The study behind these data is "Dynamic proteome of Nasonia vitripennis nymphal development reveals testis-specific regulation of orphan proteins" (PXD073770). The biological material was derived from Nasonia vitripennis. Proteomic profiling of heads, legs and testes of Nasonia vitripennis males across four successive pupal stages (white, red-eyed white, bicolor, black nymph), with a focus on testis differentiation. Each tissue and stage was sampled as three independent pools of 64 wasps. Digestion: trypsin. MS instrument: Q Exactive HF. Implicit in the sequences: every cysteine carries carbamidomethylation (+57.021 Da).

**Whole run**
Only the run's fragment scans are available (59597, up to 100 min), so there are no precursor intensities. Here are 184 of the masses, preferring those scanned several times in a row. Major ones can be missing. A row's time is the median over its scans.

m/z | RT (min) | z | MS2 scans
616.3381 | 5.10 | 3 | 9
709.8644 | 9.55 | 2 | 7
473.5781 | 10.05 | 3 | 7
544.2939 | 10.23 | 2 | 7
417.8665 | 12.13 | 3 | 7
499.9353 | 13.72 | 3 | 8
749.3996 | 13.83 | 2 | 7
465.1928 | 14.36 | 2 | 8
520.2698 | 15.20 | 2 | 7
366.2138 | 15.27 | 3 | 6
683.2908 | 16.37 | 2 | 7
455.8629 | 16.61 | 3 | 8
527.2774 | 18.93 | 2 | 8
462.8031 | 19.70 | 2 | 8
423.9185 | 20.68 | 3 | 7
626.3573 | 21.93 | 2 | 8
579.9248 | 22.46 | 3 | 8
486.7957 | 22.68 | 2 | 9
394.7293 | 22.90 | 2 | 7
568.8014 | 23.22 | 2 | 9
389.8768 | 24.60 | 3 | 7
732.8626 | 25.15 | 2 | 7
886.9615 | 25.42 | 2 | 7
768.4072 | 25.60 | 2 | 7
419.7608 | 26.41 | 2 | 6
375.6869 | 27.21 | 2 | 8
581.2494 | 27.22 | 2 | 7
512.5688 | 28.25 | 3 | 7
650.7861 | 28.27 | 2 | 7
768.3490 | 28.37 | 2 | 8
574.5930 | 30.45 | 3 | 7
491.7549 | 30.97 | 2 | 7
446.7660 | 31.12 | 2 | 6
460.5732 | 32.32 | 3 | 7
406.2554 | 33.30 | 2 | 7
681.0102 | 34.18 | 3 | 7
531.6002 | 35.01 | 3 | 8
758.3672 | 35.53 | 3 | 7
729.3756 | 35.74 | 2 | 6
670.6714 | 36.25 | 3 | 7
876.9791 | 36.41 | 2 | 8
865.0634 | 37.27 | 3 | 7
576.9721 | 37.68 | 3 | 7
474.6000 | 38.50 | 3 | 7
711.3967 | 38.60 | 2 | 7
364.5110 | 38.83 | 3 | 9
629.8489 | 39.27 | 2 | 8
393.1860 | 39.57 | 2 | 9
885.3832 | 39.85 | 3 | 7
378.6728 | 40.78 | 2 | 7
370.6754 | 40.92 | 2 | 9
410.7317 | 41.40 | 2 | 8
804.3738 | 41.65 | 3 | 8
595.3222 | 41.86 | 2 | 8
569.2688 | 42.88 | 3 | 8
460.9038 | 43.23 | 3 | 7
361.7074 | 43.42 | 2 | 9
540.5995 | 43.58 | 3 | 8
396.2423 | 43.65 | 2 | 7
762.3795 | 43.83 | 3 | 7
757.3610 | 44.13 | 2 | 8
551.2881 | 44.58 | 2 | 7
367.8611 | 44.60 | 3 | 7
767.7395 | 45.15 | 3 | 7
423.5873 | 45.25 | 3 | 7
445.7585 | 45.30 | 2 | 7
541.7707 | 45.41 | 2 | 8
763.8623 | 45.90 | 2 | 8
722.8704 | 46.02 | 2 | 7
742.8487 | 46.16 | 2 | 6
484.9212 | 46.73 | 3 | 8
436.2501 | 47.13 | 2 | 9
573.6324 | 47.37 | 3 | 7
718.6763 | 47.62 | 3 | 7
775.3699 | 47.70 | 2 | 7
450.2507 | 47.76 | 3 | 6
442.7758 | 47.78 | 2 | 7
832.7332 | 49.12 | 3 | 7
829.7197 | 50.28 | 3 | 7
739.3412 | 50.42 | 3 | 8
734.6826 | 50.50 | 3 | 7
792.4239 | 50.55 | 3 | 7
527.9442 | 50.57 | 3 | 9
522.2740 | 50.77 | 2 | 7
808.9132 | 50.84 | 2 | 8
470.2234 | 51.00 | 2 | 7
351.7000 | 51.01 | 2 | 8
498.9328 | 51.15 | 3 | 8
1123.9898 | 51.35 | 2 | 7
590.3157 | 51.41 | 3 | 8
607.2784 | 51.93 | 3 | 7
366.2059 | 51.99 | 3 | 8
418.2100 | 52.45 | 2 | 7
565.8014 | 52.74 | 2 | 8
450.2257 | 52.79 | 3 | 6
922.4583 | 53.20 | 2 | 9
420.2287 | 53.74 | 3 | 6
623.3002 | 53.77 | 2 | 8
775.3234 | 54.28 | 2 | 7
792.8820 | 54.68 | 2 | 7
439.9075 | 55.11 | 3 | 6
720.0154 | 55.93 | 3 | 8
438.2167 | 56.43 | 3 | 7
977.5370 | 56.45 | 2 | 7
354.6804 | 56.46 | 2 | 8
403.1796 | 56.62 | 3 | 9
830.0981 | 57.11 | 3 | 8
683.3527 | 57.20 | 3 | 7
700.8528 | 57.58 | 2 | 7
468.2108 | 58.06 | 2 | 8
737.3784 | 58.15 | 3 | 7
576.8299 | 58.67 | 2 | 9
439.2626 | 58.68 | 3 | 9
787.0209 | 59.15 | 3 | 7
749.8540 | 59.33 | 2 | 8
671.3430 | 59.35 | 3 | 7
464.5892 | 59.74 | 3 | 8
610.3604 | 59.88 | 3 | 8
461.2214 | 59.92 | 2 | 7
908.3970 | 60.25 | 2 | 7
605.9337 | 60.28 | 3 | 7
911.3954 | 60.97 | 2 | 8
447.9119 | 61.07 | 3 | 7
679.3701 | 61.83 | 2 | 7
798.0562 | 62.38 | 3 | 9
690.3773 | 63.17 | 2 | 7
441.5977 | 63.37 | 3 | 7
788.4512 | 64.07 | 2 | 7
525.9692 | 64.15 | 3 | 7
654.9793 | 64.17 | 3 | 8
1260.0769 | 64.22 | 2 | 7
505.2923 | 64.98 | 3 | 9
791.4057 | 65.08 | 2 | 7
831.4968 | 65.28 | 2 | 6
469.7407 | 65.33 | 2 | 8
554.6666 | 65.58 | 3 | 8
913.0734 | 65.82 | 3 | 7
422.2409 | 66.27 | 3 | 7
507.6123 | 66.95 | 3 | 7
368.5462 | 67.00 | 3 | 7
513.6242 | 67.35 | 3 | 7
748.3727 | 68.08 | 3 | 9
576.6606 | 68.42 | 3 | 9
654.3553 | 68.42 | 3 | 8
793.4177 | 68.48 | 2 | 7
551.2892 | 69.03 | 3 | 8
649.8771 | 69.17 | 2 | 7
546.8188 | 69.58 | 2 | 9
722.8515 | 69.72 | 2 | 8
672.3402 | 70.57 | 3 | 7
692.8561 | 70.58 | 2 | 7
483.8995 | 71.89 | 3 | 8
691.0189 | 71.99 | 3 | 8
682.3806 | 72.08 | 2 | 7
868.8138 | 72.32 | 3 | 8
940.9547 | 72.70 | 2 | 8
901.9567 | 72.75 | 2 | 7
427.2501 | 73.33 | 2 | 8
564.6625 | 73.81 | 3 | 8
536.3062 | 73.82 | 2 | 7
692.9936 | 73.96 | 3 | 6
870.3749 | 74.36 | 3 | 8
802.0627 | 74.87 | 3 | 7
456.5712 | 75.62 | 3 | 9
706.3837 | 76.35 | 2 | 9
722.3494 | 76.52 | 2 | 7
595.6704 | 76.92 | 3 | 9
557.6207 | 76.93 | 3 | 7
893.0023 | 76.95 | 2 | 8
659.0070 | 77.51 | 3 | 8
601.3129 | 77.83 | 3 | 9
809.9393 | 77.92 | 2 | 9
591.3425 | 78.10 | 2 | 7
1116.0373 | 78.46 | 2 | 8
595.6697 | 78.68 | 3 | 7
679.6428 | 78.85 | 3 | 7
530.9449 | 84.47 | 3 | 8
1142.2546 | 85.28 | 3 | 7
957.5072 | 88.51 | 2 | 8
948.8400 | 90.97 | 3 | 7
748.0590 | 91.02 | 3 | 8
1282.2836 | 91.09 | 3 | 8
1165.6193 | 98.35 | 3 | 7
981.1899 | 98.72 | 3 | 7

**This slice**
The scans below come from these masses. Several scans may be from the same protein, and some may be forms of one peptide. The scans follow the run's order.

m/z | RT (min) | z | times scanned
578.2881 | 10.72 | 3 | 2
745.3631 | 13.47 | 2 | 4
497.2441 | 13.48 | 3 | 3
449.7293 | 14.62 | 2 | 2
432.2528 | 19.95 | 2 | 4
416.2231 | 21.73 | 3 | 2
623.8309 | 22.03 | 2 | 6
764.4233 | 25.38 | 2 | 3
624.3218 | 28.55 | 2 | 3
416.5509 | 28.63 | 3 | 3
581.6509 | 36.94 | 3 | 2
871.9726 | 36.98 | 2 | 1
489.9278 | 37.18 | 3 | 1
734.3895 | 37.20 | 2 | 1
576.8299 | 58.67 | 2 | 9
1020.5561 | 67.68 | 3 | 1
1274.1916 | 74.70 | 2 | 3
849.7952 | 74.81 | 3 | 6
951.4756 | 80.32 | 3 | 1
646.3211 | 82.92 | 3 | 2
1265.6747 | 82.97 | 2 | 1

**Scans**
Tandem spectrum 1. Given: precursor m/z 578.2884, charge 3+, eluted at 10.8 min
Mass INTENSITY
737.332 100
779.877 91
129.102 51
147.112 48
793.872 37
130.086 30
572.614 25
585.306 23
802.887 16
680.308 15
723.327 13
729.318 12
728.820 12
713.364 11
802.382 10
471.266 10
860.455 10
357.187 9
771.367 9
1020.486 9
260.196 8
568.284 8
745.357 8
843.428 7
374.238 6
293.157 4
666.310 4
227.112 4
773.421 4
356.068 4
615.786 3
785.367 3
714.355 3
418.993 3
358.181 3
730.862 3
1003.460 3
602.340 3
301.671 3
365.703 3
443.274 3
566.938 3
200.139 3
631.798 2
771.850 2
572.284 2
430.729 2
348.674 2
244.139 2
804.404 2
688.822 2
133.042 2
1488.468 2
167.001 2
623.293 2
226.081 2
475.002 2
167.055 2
Identified fragments: 147.112 = y1 | 260.196 = y2 | 374.238 = y3 | 773.421 = y6 | 860.455 = y7 | 430.729 = y7++ | 1020.486 = y8 | 631.798 = y10++ | 745.357 = y12++ | 244.139 = b2 | 358.181 = b3 | 471.266 = b4 | 585.306 = b5 | 293.157 = b5++ | 713.364 = b6 | 357.187 = b6++ | 615.786 = b10++ | 680.308 = b11++ | 737.332 = b12++ | 793.872 = b13++ | 129.102 = y1-H2O | 130.086 = y1-NH3 | 843.428 = y7-NH3 | 1003.460 = y8-NH3 | 227.112 = b2-NH3 | 568.284 = b5-NH3 | 348.674 = b6-NH3++ | 728.820 = b12-NH3++ | 785.367 = b13-NH3++ | 443.274 = a4 | 572.284 = parent-H2O+++ | 572.614 = parent-NH3+++ | 133.042 = C(cam) immonium | 729.318 = b12-NH3++ isotope
Shortlist:
  SRNLNQCSNRENIK (0.99)
From: Apolipophorins (100120378, A0A7M7G5E8)

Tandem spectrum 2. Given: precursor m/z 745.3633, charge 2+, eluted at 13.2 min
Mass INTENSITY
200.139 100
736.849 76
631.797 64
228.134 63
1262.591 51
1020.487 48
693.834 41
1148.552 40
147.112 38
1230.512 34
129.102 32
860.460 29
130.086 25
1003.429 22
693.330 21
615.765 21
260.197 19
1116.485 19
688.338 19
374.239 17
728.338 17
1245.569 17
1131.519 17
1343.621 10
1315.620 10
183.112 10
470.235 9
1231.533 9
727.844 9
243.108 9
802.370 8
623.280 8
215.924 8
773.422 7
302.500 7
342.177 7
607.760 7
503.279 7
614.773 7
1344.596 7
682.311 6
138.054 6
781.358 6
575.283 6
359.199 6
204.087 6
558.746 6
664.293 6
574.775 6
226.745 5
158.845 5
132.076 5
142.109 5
Relative to scan 1, the neutral mass is about 243.13 Da lighter. Shared peaks include that scan's y1, y2, y3, y6, y7, y8 and y10++. Shifted by that mass, divided by the ion's charge: that scan's b4 to 228.134 (b2 here), b5 to 342.177 (b3 here), b6 to 470.235 (b4 here), b11++ to 558.746 (b9++ here), b12++ to 615.765 (b10++ here).
Identified fragments: 147.112 = y1 | 260.197 = y2 | 374.239 = y3 | 503.279 = y4 | 773.422 = y6 | 860.460 = y7 | 1020.487 = y8 | 1148.552 = y9 | 574.775 = y9++ | 1262.591 = y10 | 631.797 = y10++ | 688.338 = y11++ | 228.134 = b2 | 342.177 = b3 | 470.235 = b4 | 1116.485 = b9 | 558.746 = b9++ | 1230.512 = b10 | 615.765 = b10++ | 1343.621 = b11 | 129.102 = y1-H2O | 130.086 = y1-NH3 | 1131.519 = y9-NH3 | 1245.569 = y10-NH3 | 623.280 = y10-NH3++ | 200.139 = a2 | 1315.620 = a11 | 736.849 = parent-NH3++ | 243.108 = int(NQ)
Shortlist:
  NLNQCSNRENIK (0.98)
From: Apolipophorins (100120378, A0A7M7G5E8)

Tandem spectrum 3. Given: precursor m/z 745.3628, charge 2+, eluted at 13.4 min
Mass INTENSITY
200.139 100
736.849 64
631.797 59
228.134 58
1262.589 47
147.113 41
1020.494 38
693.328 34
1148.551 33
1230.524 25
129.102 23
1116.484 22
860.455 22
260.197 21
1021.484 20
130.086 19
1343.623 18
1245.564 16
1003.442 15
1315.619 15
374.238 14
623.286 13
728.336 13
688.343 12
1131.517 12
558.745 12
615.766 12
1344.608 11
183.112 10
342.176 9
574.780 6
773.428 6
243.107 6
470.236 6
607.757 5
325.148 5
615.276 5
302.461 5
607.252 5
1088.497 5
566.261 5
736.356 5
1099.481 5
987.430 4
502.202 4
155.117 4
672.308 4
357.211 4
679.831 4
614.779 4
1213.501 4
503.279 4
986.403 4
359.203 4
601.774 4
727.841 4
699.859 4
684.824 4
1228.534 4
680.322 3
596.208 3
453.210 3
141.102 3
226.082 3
Same precursor as scan 2 and at about the same time. Recurring here: scan 2's y6, y7, y8, y9, y9++, y10, y10++ and y11++.
Identified fragments: 147.113 = y1 | 260.197 = y2 | 374.238 = y3 | 503.279 = y4 | 773.428 = y6 | 860.455 = y7 | 1020.494 = y8 | 1148.551 = y9 | 574.780 = y9++ | 1262.589 = y10 | 631.797 = y10++ | 688.343 = y11++ | 228.134 = b2 | 342.176 = b3 | 470.236 = b4 | 987.430 = b8 | 1116.484 = b9 | 558.745 = b9++ | 1230.524 = b10 | 615.766 = b10++ | 1343.623 = b11 | 672.308 = b11++ | 129.102 = y1-H2O | 130.086 = y1-NH3 | 357.211 = y3-NH3 | 1131.517 = y9-NH3 | 566.261 = y9-NH3++ | 1245.564 = y10-NH3 | 623.286 = y10-NH3++ | 679.831 = y11-NH3++ | 325.148 = b3-NH3 | 453.210 = b4-NH3 | 1213.501 = b10-NH3 | 607.252 = b10-NH3++ | 200.139 = a2 | 1315.619 = a11 | 736.356 = parent-H2O++ | 736.849 = parent-NH3++ | 243.107 = int(NQ) | 607.757 = b10-NH3++ isotope
Shortlist:
  NLNQCSNRENIK (0.98)
From: Apolipophorins (100120378, A0A7M7G5E8)

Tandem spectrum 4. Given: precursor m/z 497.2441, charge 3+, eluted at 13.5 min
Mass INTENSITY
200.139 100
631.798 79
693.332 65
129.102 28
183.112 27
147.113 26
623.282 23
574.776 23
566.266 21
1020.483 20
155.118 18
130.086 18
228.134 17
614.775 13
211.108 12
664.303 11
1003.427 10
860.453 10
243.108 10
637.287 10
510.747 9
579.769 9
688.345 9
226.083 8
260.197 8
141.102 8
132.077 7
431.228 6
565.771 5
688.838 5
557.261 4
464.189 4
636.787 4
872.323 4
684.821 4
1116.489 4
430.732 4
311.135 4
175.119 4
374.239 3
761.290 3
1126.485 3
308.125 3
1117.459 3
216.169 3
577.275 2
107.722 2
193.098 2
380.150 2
Same neutral mass as scan 3, at another charge and at about the same time. Shared peaks include scan 3's y1, y2, y3, y7, y8, y9++, y10++ and y11++.
Identified fragments: 147.113 = y1 | 260.197 = y2 | 374.239 = y3 | 860.453 = y7 | 430.732 = y7++ | 1020.483 = y8 | 510.747 = y8++ | 574.776 = y9++ | 631.798 = y10++ | 688.345 = y11++ | 228.134 = b2 | 1116.489 = b9 | 129.102 = y1-H2O | 130.086 = y1-NH3 | 565.771 = y9-H2O++ | 566.266 = y9-NH3++ | 623.282 = y10-NH3++ | 211.108 = b2-NH3 | 200.139 = a2 | 243.108 = int(NQ)
Shortlist:
  NLNQCSNRENIK (0.99)
From: Apolipophorins (100120378, A0A7M7G5E8)

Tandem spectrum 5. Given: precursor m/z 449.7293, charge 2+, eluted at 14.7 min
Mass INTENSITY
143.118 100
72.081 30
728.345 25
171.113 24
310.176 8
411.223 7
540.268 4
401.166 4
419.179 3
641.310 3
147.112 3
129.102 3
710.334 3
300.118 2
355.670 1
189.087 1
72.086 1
Identified fragments: 147.112 = y1 | 310.176 = y2 | 411.223 = y3 | 540.268 = y4 | 641.310 = y5 | 728.345 = y6 | 171.113 = b2 | 129.102 = y1-H2O | 710.334 = y6-H2O | 355.670 = y6-H2O++ | 143.118 = a2 | 189.087 = int(ST) | 419.179 = int(STET) | 72.081 = V immonium
Shortlist:
  AVSTETYK (0.99)
From: Apolipophorins (100120378, A0A7M7G5E8)

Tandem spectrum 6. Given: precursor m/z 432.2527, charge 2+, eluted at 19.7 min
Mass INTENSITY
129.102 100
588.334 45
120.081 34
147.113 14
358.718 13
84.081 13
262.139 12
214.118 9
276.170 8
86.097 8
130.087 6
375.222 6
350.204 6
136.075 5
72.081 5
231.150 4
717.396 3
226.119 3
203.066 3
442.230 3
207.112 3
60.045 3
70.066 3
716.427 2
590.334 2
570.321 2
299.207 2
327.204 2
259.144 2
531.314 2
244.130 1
Identified fragments: 147.113 = y1 | 262.139 = y2 | 375.222 = y3 | 531.314 = y5 | 588.334 = y6 | 716.427 = y7 | 358.718 = y7++ | 276.170 = b2 | 717.396 = b7 | 129.102 = y1-H2O | 130.087 = y1-NH3 | 244.130 = y2-H2O | 570.321 = y6-H2O | 350.204 = y7-NH3++ | 259.144 = b2-NH3 | 214.118 = int(GGV) | 327.204 = int(GGVL) | 72.081 = V immonium | 84.081 = K-NH3 immonium | 86.097 = L/I immonium | 120.081 = F immonium
Shortlist:
  FKGGVLDK (0.99)
From: Apolipophorins (100120378, A0A7M7G5E8)

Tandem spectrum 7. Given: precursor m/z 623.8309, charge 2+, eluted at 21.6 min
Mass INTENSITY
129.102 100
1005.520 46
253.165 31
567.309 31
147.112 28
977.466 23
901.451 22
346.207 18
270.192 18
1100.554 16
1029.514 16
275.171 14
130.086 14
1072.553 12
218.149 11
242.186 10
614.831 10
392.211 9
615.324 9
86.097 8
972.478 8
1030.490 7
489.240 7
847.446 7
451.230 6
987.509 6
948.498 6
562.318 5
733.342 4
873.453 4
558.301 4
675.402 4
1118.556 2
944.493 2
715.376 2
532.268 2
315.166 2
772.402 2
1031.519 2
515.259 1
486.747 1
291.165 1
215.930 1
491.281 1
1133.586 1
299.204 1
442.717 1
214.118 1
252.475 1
Identified fragments: 147.112 = y1 | 218.149 = y2 | 275.171 = y3 | 346.207 = y4 | 532.268 = y6 | 733.342 = y8 | 977.466 = y10 | 489.240 = y10++ | 270.192 = b2 | 772.402 = b7 | 901.451 = b8 | 451.230 = b8++ | 972.478 = b9 | 486.747 = b9++ | 1029.514 = b10 | 515.259 = b10++ | 1100.554 = b11 | 129.102 = y1-H2O | 130.086 = y1-NH3 | 253.165 = b2-NH3 | 442.717 = b8-NH3++ | 873.453 = a8 | 944.493 = a9 | 1072.553 = a11 | 614.831 = parent-H2O++ | 615.324 = parent-NH3++ | 86.097 = L/I immonium
Shortlist:
  LRPFSNGEAGAK (0.99)
From: Apolipophorins (100120378, A0A7M7G5E8)
Probably mixed in: IKGTGDIAVTGSK (2+, m/z 623.85): 242.186 = b2 | 291.165 = y3 | 299.204 = b3 | 392.211 = y4 | 491.281 = y5 | 562.318 = y6 | 675.402 = y7 | 847.446 = y9 | 948.498 = y10 | 1005.520 = y11

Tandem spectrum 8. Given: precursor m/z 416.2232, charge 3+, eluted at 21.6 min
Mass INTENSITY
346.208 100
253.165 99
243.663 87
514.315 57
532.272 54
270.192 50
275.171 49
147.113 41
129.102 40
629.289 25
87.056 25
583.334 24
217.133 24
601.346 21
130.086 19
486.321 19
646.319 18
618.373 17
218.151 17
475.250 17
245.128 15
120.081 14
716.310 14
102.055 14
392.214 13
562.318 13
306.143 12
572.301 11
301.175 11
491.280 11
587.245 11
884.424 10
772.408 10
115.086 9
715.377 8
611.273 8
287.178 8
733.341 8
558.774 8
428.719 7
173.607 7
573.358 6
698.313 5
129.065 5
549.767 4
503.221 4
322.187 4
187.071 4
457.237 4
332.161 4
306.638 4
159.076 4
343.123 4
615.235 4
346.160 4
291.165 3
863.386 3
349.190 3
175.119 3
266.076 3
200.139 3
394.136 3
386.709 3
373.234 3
Same neutral mass as scan 7, in a different charge state and at about the same time. The peaks in common include that scan's b2, b7, y1, y2, y3, y4, y6 and y8.
Identified fragments: 147.113 = y1 | 218.151 = y2 | 275.171 = y3 | 346.208 = y4 | 173.607 = y4++ | 475.250 = y5 | 532.272 = y6 | 646.319 = y7 | 733.341 = y8 | 270.192 = b2 | 514.315 = b4 | 601.346 = b5 | 301.175 = b5++ | 772.408 = b7 | 386.709 = b7++ | 129.102 = y1-H2O | 130.086 = y1-NH3 | 200.139 = y2-H2O | 457.237 = y5-H2O | 629.289 = y7-NH3 | 863.386 = y9-NH3 | 558.774 = y11-NH3++ | 253.165 = b2-NH3 | 175.119 = b3-H2O++ | 583.334 = b5-H2O | 349.190 = b6-H2O++ | 884.424 = b8-NH3 | 486.321 = a4 | 129.065 = int(AG) | 159.076 = int(GE-CO) | 187.071 = int(GE) | 217.133 = int(PF-CO) | 245.128 = int(PF) | 332.161 = int(PFS) | 503.221 = int(PFSNG) | 87.056 = N immonium | 102.055 = E immonium | 120.081 = F immonium
Shortlist:
  LRPFSNGEAGAK (0.99)
From: Apolipophorins (100120378, A0A7M7G5E8)

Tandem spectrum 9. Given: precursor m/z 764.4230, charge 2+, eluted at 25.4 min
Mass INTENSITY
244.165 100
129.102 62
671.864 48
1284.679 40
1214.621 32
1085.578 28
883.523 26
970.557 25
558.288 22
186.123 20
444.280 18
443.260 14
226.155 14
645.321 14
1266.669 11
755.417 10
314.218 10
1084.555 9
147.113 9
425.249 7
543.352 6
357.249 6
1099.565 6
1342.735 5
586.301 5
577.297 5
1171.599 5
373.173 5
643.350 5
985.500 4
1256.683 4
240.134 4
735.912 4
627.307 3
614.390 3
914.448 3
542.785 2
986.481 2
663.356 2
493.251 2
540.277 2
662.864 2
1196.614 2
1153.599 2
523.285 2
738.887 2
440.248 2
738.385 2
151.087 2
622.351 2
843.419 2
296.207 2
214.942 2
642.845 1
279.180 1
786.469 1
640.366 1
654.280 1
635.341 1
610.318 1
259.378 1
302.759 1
Identified fragments: 147.113 = y1 | 244.165 = y2 | 357.249 = y3 | 444.280 = y4 | 543.352 = y5 | 614.390 = y6 | 786.469 = y8 | 883.523 = y9 | 970.557 = y10 | 1085.578 = y11 | 1214.621 = y12 | 1342.735 = y13 | 671.864 = y13++ | 735.912 = y14++ | 186.123 = b2 | 314.218 = b3 | 443.260 = b4 | 558.288 = b5 | 645.321 = b6 | 843.419 = b8 | 914.448 = b9 | 985.500 = b10 | 493.251 = b10++ | 1084.555 = b11 | 542.785 = b11++ | 1171.599 = b12 | 586.301 = b12++ | 1284.679 = b13 | 642.845 = b13++ | 129.102 = y1-H2O | 226.155 = y2-H2O | 1196.614 = y12-H2O | 662.864 = y13-H2O++ | 663.356 = y13-NH3++ | 296.207 = b3-H2O | 425.249 = b4-H2O | 540.277 = b5-H2O | 627.307 = b6-H2O | 577.297 = b12-H2O++ | 1266.669 = b13-H2O | 1256.683 = a13 | 755.417 = parent-H2O++ | 373.173 = int(KED) | 440.248 = int(PTAAV)
Shortlist:
  GKKEDSPTAAVSLPK (0.99)
From: Apolipophorins (100120378, A0A7M7G5E8)

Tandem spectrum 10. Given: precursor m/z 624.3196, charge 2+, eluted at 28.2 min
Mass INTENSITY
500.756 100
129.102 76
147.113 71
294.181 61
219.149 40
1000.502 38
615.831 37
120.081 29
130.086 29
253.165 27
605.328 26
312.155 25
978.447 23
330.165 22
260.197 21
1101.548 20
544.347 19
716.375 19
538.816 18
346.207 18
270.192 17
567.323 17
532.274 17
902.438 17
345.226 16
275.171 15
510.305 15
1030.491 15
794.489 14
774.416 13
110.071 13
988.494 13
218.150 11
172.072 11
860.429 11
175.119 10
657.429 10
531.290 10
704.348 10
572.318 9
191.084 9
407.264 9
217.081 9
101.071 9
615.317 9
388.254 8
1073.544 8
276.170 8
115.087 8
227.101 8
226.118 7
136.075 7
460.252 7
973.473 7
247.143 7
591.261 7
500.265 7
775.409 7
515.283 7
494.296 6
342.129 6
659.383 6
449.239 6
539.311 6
Against scan 8, the neutral mass is about 0.98 Da heavier. Recurring here: scan 8's b2, y1, y2, y3, y4 and y6.
Identified fragments: 147.113 = y1 | 218.150 = y2 | 275.171 = y3 | 346.207 = y4 | 532.274 = y6 | 978.447 = y10 | 270.192 = b2 | 716.375 = b6 | 902.438 = b8 | 973.473 = b9 | 1030.491 = b10 | 1101.548 = b11 | 129.102 = y1-H2O | 130.086 = y1-NH3 | 253.165 = b2-NH3 | 1073.544 = a11 | 615.317 = parent-H2O++ | 120.081 = F immonium
Shortlist:
  LRPFSN(+0.98)GEAGAK (0.98)
From: Apolipophorins (100120378, A0A7M7G5E8)

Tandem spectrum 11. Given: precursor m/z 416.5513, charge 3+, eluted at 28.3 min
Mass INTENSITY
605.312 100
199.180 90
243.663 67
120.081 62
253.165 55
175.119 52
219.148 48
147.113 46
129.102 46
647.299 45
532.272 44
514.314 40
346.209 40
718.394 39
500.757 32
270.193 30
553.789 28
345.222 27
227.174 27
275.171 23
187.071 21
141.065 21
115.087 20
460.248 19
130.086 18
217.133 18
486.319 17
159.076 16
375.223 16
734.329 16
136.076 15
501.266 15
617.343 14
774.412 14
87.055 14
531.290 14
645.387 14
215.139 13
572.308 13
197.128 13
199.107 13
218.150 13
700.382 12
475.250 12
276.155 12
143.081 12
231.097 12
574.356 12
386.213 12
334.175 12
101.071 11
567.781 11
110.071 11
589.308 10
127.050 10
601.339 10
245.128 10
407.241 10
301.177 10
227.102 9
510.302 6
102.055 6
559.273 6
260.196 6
Same neutral mass as scan 10, in a different charge state and at about the same time. The peaks in common include scan 10's b2, y1, y2, y3, y4 and y6.
Identified fragments: 147.113 = y1 | 218.150 = y2 | 275.171 = y3 | 346.209 = y4 | 475.250 = y5 | 532.272 = y6 | 647.299 = y7 | 734.329 = y8 | 567.781 = y11++ | 270.193 = b2 | 514.314 = b4 | 601.339 = b5 | 301.177 = b5++ | 129.102 = y1-H2O | 130.086 = y1-NH3 | 559.273 = y11-NH3++ | 253.165 = b2-NH3 | 175.119 = b3-H2O++ | 486.319 = a4 | 102.055 = E immonium | 120.081 = F immonium
Shortlist:
  LRPFSN(+0.98)GEAGAK (0.99)
From: Apolipophorins (100120378, A0A7M7G5E8)

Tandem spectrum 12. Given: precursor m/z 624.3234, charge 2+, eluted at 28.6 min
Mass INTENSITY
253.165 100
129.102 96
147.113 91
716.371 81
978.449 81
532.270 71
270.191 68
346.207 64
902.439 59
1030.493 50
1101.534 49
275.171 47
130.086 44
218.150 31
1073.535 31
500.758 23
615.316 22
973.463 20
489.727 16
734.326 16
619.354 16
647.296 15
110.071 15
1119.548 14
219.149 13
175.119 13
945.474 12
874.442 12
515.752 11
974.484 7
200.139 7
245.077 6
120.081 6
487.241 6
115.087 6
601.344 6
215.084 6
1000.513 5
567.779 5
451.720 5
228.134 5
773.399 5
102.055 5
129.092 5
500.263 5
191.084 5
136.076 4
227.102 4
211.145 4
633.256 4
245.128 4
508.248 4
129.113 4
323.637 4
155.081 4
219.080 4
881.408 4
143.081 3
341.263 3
The same neutral mass as scan 11, at another charge and at about the same time. Shared peaks include that scan's y1, y2, y3, y4, y6, y7, y8 and y11++.
Identified fragments: 147.113 = y1 | 218.150 = y2 | 275.171 = y3 | 346.207 = y4 | 532.270 = y6 | 647.296 = y7 | 734.326 = y8 | 881.408 = y9 | 978.449 = y10 | 489.727 = y10++ | 567.779 = y11++ | 270.191 = b2 | 601.344 = b5 | 716.371 = b6 | 773.399 = b7 | 902.439 = b8 | 451.720 = b8++ | 973.463 = b9 | 487.241 = b9++ | 1030.493 = b10 | 515.752 = b10++ | 1101.534 = b11 | 129.102 = y1-H2O | 130.086 = y1-NH3 | 200.139 = y2-H2O | 253.165 = b2-NH3 | 874.442 = a8 | 945.474 = a9 | 1073.535 = a11 | 615.316 = parent-H2O++ | 245.128 = int(PF) | 102.055 = E immonium | 120.081 = F immonium | 129.113 = R immonium
Shortlist:
  LRPFSN(+0.98)GEAGAK (0.99)
From: Apolipophorins (100120378, A0A7M7G5E8)

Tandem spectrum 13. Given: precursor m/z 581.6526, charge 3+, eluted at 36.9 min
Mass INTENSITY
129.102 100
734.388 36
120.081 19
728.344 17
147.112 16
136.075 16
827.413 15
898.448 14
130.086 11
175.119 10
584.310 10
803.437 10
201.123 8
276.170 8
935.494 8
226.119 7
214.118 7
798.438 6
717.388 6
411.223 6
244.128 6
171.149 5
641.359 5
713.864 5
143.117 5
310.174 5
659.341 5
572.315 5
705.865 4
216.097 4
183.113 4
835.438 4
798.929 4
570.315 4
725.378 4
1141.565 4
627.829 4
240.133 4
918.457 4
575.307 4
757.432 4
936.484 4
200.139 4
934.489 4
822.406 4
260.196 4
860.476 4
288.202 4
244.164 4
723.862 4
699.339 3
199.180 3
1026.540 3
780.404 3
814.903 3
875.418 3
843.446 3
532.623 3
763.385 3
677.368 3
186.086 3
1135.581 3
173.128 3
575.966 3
Against scan 5, this peptide measures about 844.49 Da heavier. Shared peaks include that scan's y1, y2, y3 and y6.
Identified fragments: 147.112 = y1 | 310.174 = y2 | 411.223 = y3 | 728.344 = y6 | 827.413 = y7 | 898.448 = y8 | 1026.540 = y9 | 1141.565 = y10 | 627.829 = y11++ | 677.368 = y12++ | 705.865 = y13++ | 734.388 = y14++ | 798.438 = y15++ | 532.623 = y15+++ | 276.170 = b2 | 717.388 = b7 | 129.102 = y1-H2O | 130.086 = y1-NH3 | 725.378 = y14-H2O++ | 575.966 = parent-NH3+++ | 200.139 = int(KA) | 214.118 = int(GGV) | 244.128 = int(DK) | 120.081 = F immonium | 136.075 = Y immonium
Shortlist:
  FKGGVLDKAVSTETYK (0.90)
From: Apolipophorins (100120378, A0A7M7G5E8)

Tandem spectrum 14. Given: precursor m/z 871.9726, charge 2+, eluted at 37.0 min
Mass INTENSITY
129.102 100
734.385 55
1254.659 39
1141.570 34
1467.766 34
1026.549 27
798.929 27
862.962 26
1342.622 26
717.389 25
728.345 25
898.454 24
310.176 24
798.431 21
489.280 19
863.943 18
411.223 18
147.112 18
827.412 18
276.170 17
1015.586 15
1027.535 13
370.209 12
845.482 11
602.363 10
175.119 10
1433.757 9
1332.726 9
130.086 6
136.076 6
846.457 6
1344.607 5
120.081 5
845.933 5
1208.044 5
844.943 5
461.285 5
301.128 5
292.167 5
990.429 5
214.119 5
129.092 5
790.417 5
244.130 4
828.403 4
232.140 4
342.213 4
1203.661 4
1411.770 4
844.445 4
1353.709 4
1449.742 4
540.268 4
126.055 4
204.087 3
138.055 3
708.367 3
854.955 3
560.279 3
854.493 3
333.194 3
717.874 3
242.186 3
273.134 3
Same neutral mass as scan 13, at another charge and at about the same time. The peaks in common include scan 13's y3, y6, y7, y8, y9, y10, y14++ and y15++.
Identified fragments: 147.112 = y1 | 310.176 = y2 | 411.223 = y3 | 540.268 = y4 | 728.345 = y6 | 827.412 = y7 | 898.454 = y8 | 1026.549 = y9 | 1141.570 = y10 | 1254.659 = y11 | 1353.709 = y12 | 1467.766 = y14 | 734.385 = y14++ | 798.431 = y15++ | 276.170 = b2 | 333.194 = b3 | 489.280 = b5 | 602.363 = b6 | 717.389 = b7 | 845.482 = b8 | 1015.586 = b10 | 1203.661 = b12 | 1332.726 = b13 | 1433.757 = b14 | 798.929 = b15++ | 129.102 = y1-H2O | 130.086 = y1-NH3 | 292.167 = y2-H2O | 1449.742 = y14-H2O | 708.367 = b14-H2O++ | 790.417 = b15-NH3++ | 461.285 = a5 | 862.962 = parent-H2O++ | 214.119 = int(GGV) | 244.130 = int(DK) | 342.213 = int(KGGV) | 120.081 = F immonium | 136.076 = Y immonium
Shortlist:
  FKGGVLDKAVSTETYK (0.99)
From: Apolipophorins (100120378, A0A7M7G5E8)

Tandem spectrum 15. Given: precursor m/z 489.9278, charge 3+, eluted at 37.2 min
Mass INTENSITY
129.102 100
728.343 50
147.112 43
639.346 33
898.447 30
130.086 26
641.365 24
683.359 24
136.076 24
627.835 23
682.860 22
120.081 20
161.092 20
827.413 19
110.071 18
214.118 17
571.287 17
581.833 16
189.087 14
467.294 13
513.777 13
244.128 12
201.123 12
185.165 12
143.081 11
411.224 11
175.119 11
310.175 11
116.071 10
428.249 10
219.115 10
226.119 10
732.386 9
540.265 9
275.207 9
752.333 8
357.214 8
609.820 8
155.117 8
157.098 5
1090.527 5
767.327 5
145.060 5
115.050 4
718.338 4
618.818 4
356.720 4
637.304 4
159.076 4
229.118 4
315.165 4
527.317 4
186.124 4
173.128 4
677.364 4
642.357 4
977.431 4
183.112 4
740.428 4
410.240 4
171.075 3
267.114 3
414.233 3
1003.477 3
Compared with scan 14, this peptide measures about 275.17 Da lighter. Shared peaks include that scan's y1, y2, y3, y4, y6, y7 and y8. Shifted by that mass: that scan's b10 to 740.428 (b8 here).
Identified fragments: 147.112 = y1 | 310.175 = y2 | 411.224 = y3 | 540.265 = y4 | 728.343 = y6 | 827.413 = y7 | 898.447 = y8 | 513.777 = y9++ | 571.287 = y10++ | 627.835 = y11++ | 677.364 = y12++ | 115.050 = b2 | 214.118 = b3 | 641.365 = b7 | 740.428 = b8 | 414.233 = b9++ | 129.102 = y1-H2O | 130.086 = y1-NH3 | 186.124 = a3 | 157.098 = int(GV) | 161.092 = int(ST-CO) | 171.075 = int(ST-H2O) | 189.087 = int(ST) | 201.123 = int(LD-CO) | 229.118 = int(LD) | 244.128 = int(DK) | 315.165 = int(DKA) | 357.214 = int(LDK) | 428.249 = int(LDKA) | 136.076 = Y immonium
Shortlist:
  GGVLDKAVSTETYK (0.99)
From: Apolipophorins (100120378, A0A7M7G5E8)

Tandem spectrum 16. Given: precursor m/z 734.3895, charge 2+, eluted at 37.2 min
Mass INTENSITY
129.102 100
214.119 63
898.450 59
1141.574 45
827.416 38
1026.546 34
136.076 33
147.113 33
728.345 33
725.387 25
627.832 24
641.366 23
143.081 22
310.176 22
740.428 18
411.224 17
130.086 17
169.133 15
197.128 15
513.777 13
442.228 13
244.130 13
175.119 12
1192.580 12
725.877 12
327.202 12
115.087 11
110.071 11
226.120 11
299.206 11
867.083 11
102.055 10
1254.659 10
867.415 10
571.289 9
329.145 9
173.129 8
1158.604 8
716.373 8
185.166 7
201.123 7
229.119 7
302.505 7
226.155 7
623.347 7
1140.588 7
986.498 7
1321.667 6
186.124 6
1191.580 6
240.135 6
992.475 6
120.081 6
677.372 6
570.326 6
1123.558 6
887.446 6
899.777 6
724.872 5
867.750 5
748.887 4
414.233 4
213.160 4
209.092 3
Same neutral mass as scan 15, at another charge and at about the same time. The peaks in common include that scan's y3, y6, y7, y8, y9++, y10++, y11++ and y12++.
Identified fragments: 147.113 = y1 | 310.176 = y2 | 411.224 = y3 | 728.345 = y6 | 827.416 = y7 | 898.450 = y8 | 1026.546 = y9 | 513.777 = y9++ | 1141.574 = y10 | 571.289 = y10++ | 1254.659 = y11 | 627.832 = y11++ | 677.372 = y12++ | 214.119 = b3 | 327.202 = b4 | 442.228 = b5 | 570.326 = b6 | 641.366 = b7 | 740.428 = b8 | 414.233 = b9++ | 1158.604 = b12 | 1321.667 = b13 | 129.102 = y1-H2O | 130.086 = y1-NH3 | 1123.558 = y10-H2O | 623.347 = b7-H2O | 1140.588 = b12-H2O | 186.124 = a3 | 299.206 = a4 | 725.387 = parent-H2O++ | 725.877 = parent-NH3++ | 185.166 = int(VL-CO) | 201.123 = int(LD-CO) | 213.160 = int(VL) | 229.119 = int(LD) | 244.130 = int(DK) | 102.055 = E immonium | 136.076 = Y immonium
Shortlist:
  GGVLDKAVSTETYK (0.99)
From: Apolipophorins (100120378, A0A7M7G5E8)

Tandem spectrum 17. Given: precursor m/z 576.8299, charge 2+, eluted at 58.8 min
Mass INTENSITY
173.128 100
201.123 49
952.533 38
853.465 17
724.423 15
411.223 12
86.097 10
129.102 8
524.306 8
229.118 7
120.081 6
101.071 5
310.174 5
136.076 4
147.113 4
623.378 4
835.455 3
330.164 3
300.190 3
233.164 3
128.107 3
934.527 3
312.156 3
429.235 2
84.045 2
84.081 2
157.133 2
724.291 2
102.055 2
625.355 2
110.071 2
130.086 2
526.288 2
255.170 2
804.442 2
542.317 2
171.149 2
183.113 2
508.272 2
Identified fragments: 147.113 = y1 | 310.174 = y2 | 411.223 = y3 | 524.306 = y4 | 623.378 = y5 | 724.423 = y6 | 853.465 = y7 | 952.533 = y8 | 201.123 = b2 | 300.190 = b3 | 429.235 = b4 | 129.102 = y1-H2O | 130.086 = y1-NH3 | 835.455 = y7-H2O | 934.527 = y8-H2O | 183.113 = b2-H2O | 173.128 = a2 | 229.118 = int(VE) | 312.156 = int(VET-H2O) | 330.164 = int(VET) | 84.045 = E-H2O immonium | 84.081 = K-NH3 immonium | 86.097 = L/I immonium | 102.055 = E immonium | 136.076 = Y immonium
Shortlist:
  TVVETVLTYK (0.99)
From: Apolipophorins (100120378, A0A7M7G5E8)

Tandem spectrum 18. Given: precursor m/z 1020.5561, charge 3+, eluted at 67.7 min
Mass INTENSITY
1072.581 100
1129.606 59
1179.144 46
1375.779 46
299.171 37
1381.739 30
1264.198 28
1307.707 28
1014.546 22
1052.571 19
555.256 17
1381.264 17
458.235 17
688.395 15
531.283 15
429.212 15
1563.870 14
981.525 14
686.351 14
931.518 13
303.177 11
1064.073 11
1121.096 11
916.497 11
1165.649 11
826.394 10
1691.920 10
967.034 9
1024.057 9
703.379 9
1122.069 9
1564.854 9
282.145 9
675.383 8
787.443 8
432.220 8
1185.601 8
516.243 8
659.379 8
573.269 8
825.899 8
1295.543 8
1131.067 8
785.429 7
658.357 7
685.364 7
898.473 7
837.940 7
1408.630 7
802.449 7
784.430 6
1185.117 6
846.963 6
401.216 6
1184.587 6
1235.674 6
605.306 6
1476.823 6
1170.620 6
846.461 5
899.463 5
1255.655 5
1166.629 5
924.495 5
Identified fragments: 303.177 = y2 | 432.220 = y3 | 531.283 = y4 | 659.379 = y5 | 787.443 = y6 | 924.495 = y7 | 981.525 = y8 | 1052.571 = y9 | 1165.649 = y10 | 1375.779 = y12 | 688.395 = y12++ | 1476.823 = y13 | 1563.870 = y14 | 1691.920 = y15 | 846.461 = y15++ | 931.518 = y17++ | 967.034 = y18++ | 1024.057 = y19++ | 1072.581 = y20++ | 1129.606 = y21++ | 1179.144 = y22++ | 1235.674 = y23++ | 1264.198 = y24++ | 1307.707 = y25++ | 299.171 = b3 | 703.379 = b7 | 802.449 = b8 | 916.497 = b9 | 1255.655 = b13 | 837.940 = y15-NH3++ | 1064.073 = y20-NH3++ | 1121.096 = y21-NH3++ | 1170.620 = y22-NH3++ | 282.145 = b3-NH3 | 429.212 = b4-NH3 | 516.243 = b5-NH3 | 573.269 = b6-NH3 | 685.364 = b7-H2O | 686.351 = b7-NH3 | 784.430 = b8-H2O | 785.429 = b8-NH3 | 898.473 = b9-H2O | 899.463 = b9-NH3 | 675.383 = a7 | 1014.546 = parent-H2O+++ | 846.963 = y15++ isotope
Shortlist:
  QGLFSGIVNPNAGIQSTPIIAGHQKVEQR (0.99)
From: Apolipophorins (100120378, A0A7M7G5E8)

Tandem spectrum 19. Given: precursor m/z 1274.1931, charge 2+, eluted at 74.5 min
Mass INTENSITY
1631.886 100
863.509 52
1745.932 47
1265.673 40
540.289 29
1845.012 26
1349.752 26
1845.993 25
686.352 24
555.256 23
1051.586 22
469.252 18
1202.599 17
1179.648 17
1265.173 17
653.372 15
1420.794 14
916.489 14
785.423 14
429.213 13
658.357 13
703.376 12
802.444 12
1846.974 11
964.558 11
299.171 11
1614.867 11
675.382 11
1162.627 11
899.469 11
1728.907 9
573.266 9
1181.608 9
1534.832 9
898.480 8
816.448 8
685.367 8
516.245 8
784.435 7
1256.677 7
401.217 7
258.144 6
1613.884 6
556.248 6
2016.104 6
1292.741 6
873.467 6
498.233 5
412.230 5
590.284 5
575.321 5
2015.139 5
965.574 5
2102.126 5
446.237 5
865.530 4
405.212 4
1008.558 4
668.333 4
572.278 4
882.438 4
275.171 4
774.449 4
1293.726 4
Against scan 18, this peptide measures about 512.27 Da lighter. Recurring here: that scan's b3, b7, b8 and b9. Moved by the same mass: scan 18's y6 to 275.171 (y2 here), y7 to 412.230 (y3 here), y8 to 469.252 (y4 here), y9 to 540.289 (y5 here), y10 to 653.372 (y6 here).
Identified fragments: 275.171 = y2 | 412.230 = y3 | 469.252 = y4 | 540.289 = y5 | 653.372 = y6 | 863.509 = y8 | 964.558 = y9 | 1051.586 = y10 | 1179.648 = y11 | 1292.741 = y12 | 1349.752 = y13 | 675.382 = y13++ | 1420.794 = y14 | 1534.832 = y15 | 1631.886 = y16 | 816.448 = y16++ | 1745.932 = y17 | 873.467 = y17++ | 1845.012 = y18 | 2102.126 = y21 | 299.171 = b3 | 446.237 = b4 | 703.376 = b7 | 802.444 = b8 | 916.489 = b9 | 258.144 = y2-NH3 | 1162.627 = y11-NH3 | 1613.884 = y16-H2O | 1614.867 = y16-NH3 | 1728.907 = y17-NH3 | 429.213 = b4-NH3 | 516.245 = b5-NH3 | 572.278 = b6-H2O | 573.266 = b6-NH3 | 685.367 = b7-H2O | 686.352 = b7-NH3 | 784.435 = b8-H2O | 785.423 = b8-NH3 | 898.480 = b9-H2O | 899.469 = b9-NH3 | 774.449 = a8 | 1265.173 = parent-H2O++ | 1265.673 = parent-NH3++ | 405.212 = int(GLFS)
Shortlist:
  QGLFSGIVNPNAGIQSTPIIAGHQK (0.99)
From: Apolipophorins (100120378, A0A7M7G5E8)

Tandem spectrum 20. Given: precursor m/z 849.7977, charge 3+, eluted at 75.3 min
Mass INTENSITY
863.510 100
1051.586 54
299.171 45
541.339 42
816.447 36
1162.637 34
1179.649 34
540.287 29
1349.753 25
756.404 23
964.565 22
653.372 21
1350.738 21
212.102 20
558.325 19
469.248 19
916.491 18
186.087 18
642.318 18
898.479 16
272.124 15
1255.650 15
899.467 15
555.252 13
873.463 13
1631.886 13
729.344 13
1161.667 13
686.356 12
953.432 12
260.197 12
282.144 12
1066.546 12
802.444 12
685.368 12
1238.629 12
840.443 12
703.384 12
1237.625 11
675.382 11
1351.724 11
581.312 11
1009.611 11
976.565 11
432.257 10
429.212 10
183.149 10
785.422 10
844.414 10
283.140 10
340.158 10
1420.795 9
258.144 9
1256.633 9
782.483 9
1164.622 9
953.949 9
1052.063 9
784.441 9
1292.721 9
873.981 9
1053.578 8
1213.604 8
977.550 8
The same neutral mass as scan 19, in a different charge state. Recurring here: that scan's y11, y12, y13, y13++, y14, y16, y16++ and y17++.
Identified fragments: 469.248 = y4 | 540.287 = y5 | 653.372 = y6 | 863.510 = y8 | 432.257 = y8++ | 964.565 = y9 | 1051.586 = y10 | 1179.649 = y11 | 1292.721 = y12 | 1349.753 = y13 | 675.382 = y13++ | 1420.795 = y14 | 1631.886 = y16 | 816.447 = y16++ | 873.463 = y17++ | 186.087 = b2 | 299.171 = b3 | 703.384 = b7 | 802.444 = b8 | 916.491 = b9 | 1255.650 = b13 | 258.144 = y2-NH3 | 1162.637 = y11-NH3 | 581.312 = y11-H2O++ | 282.144 = b3-NH3 | 429.212 = b4-NH3 | 685.368 = b7-H2O | 686.356 = b7-NH3 | 784.441 = b8-H2O | 785.422 = b8-NH3 | 898.479 = b9-H2O | 899.467 = b9-NH3 | 1237.625 = b13-H2O | 1238.629 = b13-NH3 | 1350.738 = b14-H2O | 212.102 = int(NP) | 283.140 = int(PNA)
Shortlist:
  QGLFSGIVNPNAGIQSTPIIAGHQK (0.99)
From: Apolipophorins (100120378, A0A7M7G5E8)

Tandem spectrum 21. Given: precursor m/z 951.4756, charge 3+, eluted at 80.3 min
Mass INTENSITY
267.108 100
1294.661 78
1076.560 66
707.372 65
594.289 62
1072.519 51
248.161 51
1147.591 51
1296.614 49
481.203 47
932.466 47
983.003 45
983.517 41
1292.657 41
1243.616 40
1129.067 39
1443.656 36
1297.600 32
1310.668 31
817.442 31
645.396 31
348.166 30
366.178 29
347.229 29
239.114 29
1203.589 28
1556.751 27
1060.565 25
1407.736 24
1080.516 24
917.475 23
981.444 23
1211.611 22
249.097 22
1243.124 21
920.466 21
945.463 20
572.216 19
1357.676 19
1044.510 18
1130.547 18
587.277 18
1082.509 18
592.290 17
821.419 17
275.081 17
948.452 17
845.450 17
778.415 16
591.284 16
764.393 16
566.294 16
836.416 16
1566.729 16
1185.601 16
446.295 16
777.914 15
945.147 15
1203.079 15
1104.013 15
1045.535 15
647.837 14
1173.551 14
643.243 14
Identified fragments: 248.161 = y2 | 347.229 = y3 | 446.295 = y4 | 645.396 = y6 | 817.442 = y8 | 932.466 = y9 | 1060.565 = y10 | 1147.591 = y11 | 1294.661 = y12 | 647.837 = y12++ | 1407.736 = y13 | 777.914 = y14++ | 1072.519 = y20++ | 1129.067 = y21++ | 1185.601 = y22++ | 1243.124 = y23++ | 1292.657 = y24++ | 267.108 = b2 | 366.178 = b3 | 481.203 = b4 | 594.289 = b5 | 707.372 = b6 | 764.393 = b7 | 821.419 = b8 | 981.444 = b9 | 1080.516 = b10 | 591.284 = b11++ | 1443.656 = b13 | 1556.751 = b14 | 249.097 = b2-H2O | 348.166 = b3-H2O | 239.114 = a2 | 566.294 = a5 | 275.081 = int(GGC) | 778.415 = y14++ isotope | 1243.616 = y23++ isotope
Shortlist:
  HEVDILGGCVTDFIFSKDGDAQVVTK picked at isotope +2 (0.99)
From: Apolipophorins (100120378, A0A7M7G5E8)

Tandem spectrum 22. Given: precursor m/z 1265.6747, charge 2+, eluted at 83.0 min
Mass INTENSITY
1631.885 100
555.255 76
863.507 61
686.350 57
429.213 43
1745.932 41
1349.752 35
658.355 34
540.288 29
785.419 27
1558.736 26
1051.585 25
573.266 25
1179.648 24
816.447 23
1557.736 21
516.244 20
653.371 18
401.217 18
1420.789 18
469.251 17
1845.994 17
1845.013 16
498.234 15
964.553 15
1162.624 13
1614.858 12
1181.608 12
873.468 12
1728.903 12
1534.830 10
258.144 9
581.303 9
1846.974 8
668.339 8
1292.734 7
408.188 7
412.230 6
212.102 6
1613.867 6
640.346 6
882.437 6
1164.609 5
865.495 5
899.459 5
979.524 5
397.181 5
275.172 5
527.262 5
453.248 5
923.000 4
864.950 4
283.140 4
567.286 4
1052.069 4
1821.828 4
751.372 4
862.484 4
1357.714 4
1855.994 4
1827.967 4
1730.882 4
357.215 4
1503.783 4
Compared with scan 20, this peptide measures about 17.04 Da lighter. Shared peaks include that scan's y10, y11, y12, y13, y14, y16, y16++ and y17++. Moved by the same mass: that scan's b7 to 686.350, b8 to 785.419, b9 to 899.459.
Identified fragments: 275.172 = y2 | 412.230 = y3 | 469.251 = y4 | 540.288 = y5 | 653.371 = y6 | 863.507 = y8 | 964.553 = y9 | 1051.585 = y10 | 1179.648 = y11 | 1292.734 = y12 | 1349.752 = y13 | 1420.789 = y14 | 1534.830 = y15 | 1631.885 = y16 | 816.447 = y16++ | 1745.932 = y17 | 873.468 = y17++ | 923.000 = y18++ | 429.213 = b4 | 516.244 = b5 | 573.266 = b6 | 686.350 = b7 | 785.419 = b8 | 899.459 = b9 | 258.144 = y2-NH3 | 1162.624 = y11-NH3 | 1613.867 = y16-H2O | 1614.858 = y16-NH3 | 1728.903 = y17-NH3 | 864.950 = y17-NH3++ | 1827.967 = y18-NH3 | 498.234 = b5-H2O | 555.255 = b6-H2O | 668.339 = b7-H2O | 882.437 = b9-NH3 | 401.217 = a4 | 658.355 = a7 | 212.102 = int(NP) | 283.140 = int(PNA) | 357.215 = int(SGIV) | 397.181 = int(NPNA) | 453.248 = int(PNAGI) | 581.303 = int(PNAGIQ)
Shortlist:
  (-17.03)-QGLFSGIVNPNAGIQSTPIIAGHQK (0.99)
From: Apolipophorins (100120378, A0A7M7G5E8)

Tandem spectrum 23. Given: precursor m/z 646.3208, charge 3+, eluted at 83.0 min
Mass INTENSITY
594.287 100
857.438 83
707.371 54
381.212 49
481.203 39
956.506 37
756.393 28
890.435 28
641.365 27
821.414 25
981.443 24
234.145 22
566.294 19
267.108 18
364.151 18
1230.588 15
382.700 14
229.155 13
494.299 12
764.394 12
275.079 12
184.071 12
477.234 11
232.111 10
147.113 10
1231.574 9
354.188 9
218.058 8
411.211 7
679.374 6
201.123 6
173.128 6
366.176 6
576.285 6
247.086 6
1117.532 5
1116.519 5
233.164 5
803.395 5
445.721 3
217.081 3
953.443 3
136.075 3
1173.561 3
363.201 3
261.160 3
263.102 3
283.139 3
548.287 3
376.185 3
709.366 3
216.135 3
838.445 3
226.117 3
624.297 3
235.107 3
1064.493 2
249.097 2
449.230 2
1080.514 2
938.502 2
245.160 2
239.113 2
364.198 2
Identified fragments: 147.113 = y1 | 234.145 = y2 | 381.212 = y3 | 494.299 = y4 | 641.365 = y5 | 756.393 = y6 | 857.438 = y7 | 956.506 = y8 | 1173.561 = y10 | 1230.588 = y11 | 267.108 = b2 | 366.176 = b3 | 481.203 = b4 | 594.287 = b5 | 707.371 = b6 | 354.188 = b6++ | 764.394 = b7 | 382.700 = b7++ | 821.414 = b8 | 411.211 = b8++ | 981.443 = b9 | 1080.514 = b10 | 216.135 = y2-H2O | 363.201 = y3-H2O | 938.502 = y8-H2O | 249.097 = b2-H2O | 803.395 = b8-H2O | 239.113 = a2 | 566.294 = a5 | 679.374 = a6 | 953.443 = a9 | 173.128 = int(VT-CO) | 201.123 = int(VT) | 217.081 = int(TD) | 218.058 = int(GC) | 233.164 = int(FI-CO) | 235.107 = int(FS) | 261.160 = int(FI) | 263.102 = int(DF) | 275.079 = int(GGC) | 364.151 = int(TDF) | 376.185 = int(DFI) | 477.234 = int(TDFI)
Shortlist:
  HEVDILGGCVTDFIFSK (0.99)
From: Apolipophorins (100120378, A0A7M7G5E8)

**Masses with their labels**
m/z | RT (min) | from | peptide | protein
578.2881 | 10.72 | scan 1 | SRNLNQCSNRENIK | Apolipophorins (A0A7M7G5E8)
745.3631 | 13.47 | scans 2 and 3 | NLNQCSNRENIK | Apolipophorins (A0A7M7G5E8)
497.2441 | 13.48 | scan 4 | NLNQCSNRENIK | Apolipophorins (A0A7M7G5E8)
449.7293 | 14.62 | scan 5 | AVSTETYK | Apolipophorins (A0A7M7G5E8)
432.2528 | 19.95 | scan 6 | FKGGVLDK | Apolipophorins (A0A7M7G5E8)
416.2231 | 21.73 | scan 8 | LRPFSNGEAGAK | Apolipophorins (A0A7M7G5E8)
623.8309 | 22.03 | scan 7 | LRPFSNGEAGAK | Apolipophorins (A0A7M7G5E8)
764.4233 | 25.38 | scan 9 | GKKEDSPTAAVSLPK | Apolipophorins (A0A7M7G5E8)
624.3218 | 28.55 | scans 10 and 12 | LRPFSN(+0.98)GEAGAK | Apolipophorins (A0A7M7G5E8)
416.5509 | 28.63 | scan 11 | LRPFSN(+0.98)GEAGAK | Apolipophorins (A0A7M7G5E8)
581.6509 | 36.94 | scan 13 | FKGGVLDKAVSTETYK | Apolipophorins (A0A7M7G5E8)
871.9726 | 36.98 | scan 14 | FKGGVLDKAVSTETYK | Apolipophorins (A0A7M7G5E8)
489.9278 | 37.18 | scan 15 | GGVLDKAVSTETYK | Apolipophorins (A0A7M7G5E8)
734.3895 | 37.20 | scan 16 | GGVLDKAVSTETYK | Apolipophorins (A0A7M7G5E8)
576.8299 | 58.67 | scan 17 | TVVETVLTYK | Apolipophorins (A0A7M7G5E8)
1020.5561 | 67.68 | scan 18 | QGLFSGIVNPNAGIQSTPIIAGHQKVEQR | Apolipophorins (A0A7M7G5E8)
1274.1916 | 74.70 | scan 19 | QGLFSGIVNPNAGIQSTPIIAGHQK | Apolipophorins (A0A7M7G5E8)
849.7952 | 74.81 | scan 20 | QGLFSGIVNPNAGIQSTPIIAGHQK | Apolipophorins (A0A7M7G5E8)
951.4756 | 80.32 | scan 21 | HEVDILGGCVTDFIFSKDGDAQVVTK picked at isotope +2 | Apolipophorins (A0A7M7G5E8)
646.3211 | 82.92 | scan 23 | HEVDILGGCVTDFIFSK | Apolipophorins (A0A7M7G5E8)
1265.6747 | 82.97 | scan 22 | (-17.03)-QGLFSGIVNPNAGIQSTPIIAGHQK | Apolipophorins (A0A7M7G5E8)

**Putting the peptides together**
- Scans 1, 2, 3, 4, 5, 6, 7, 8, 9, 10, 11, 12, 13, 14, 15, 16, 17, 18, 19, 20, 21, 22 and 23: 13 peptides of Apolipophorins (100120378, A0A7M7G5E8). These scans cover residues 157-278 of its 3385 residues.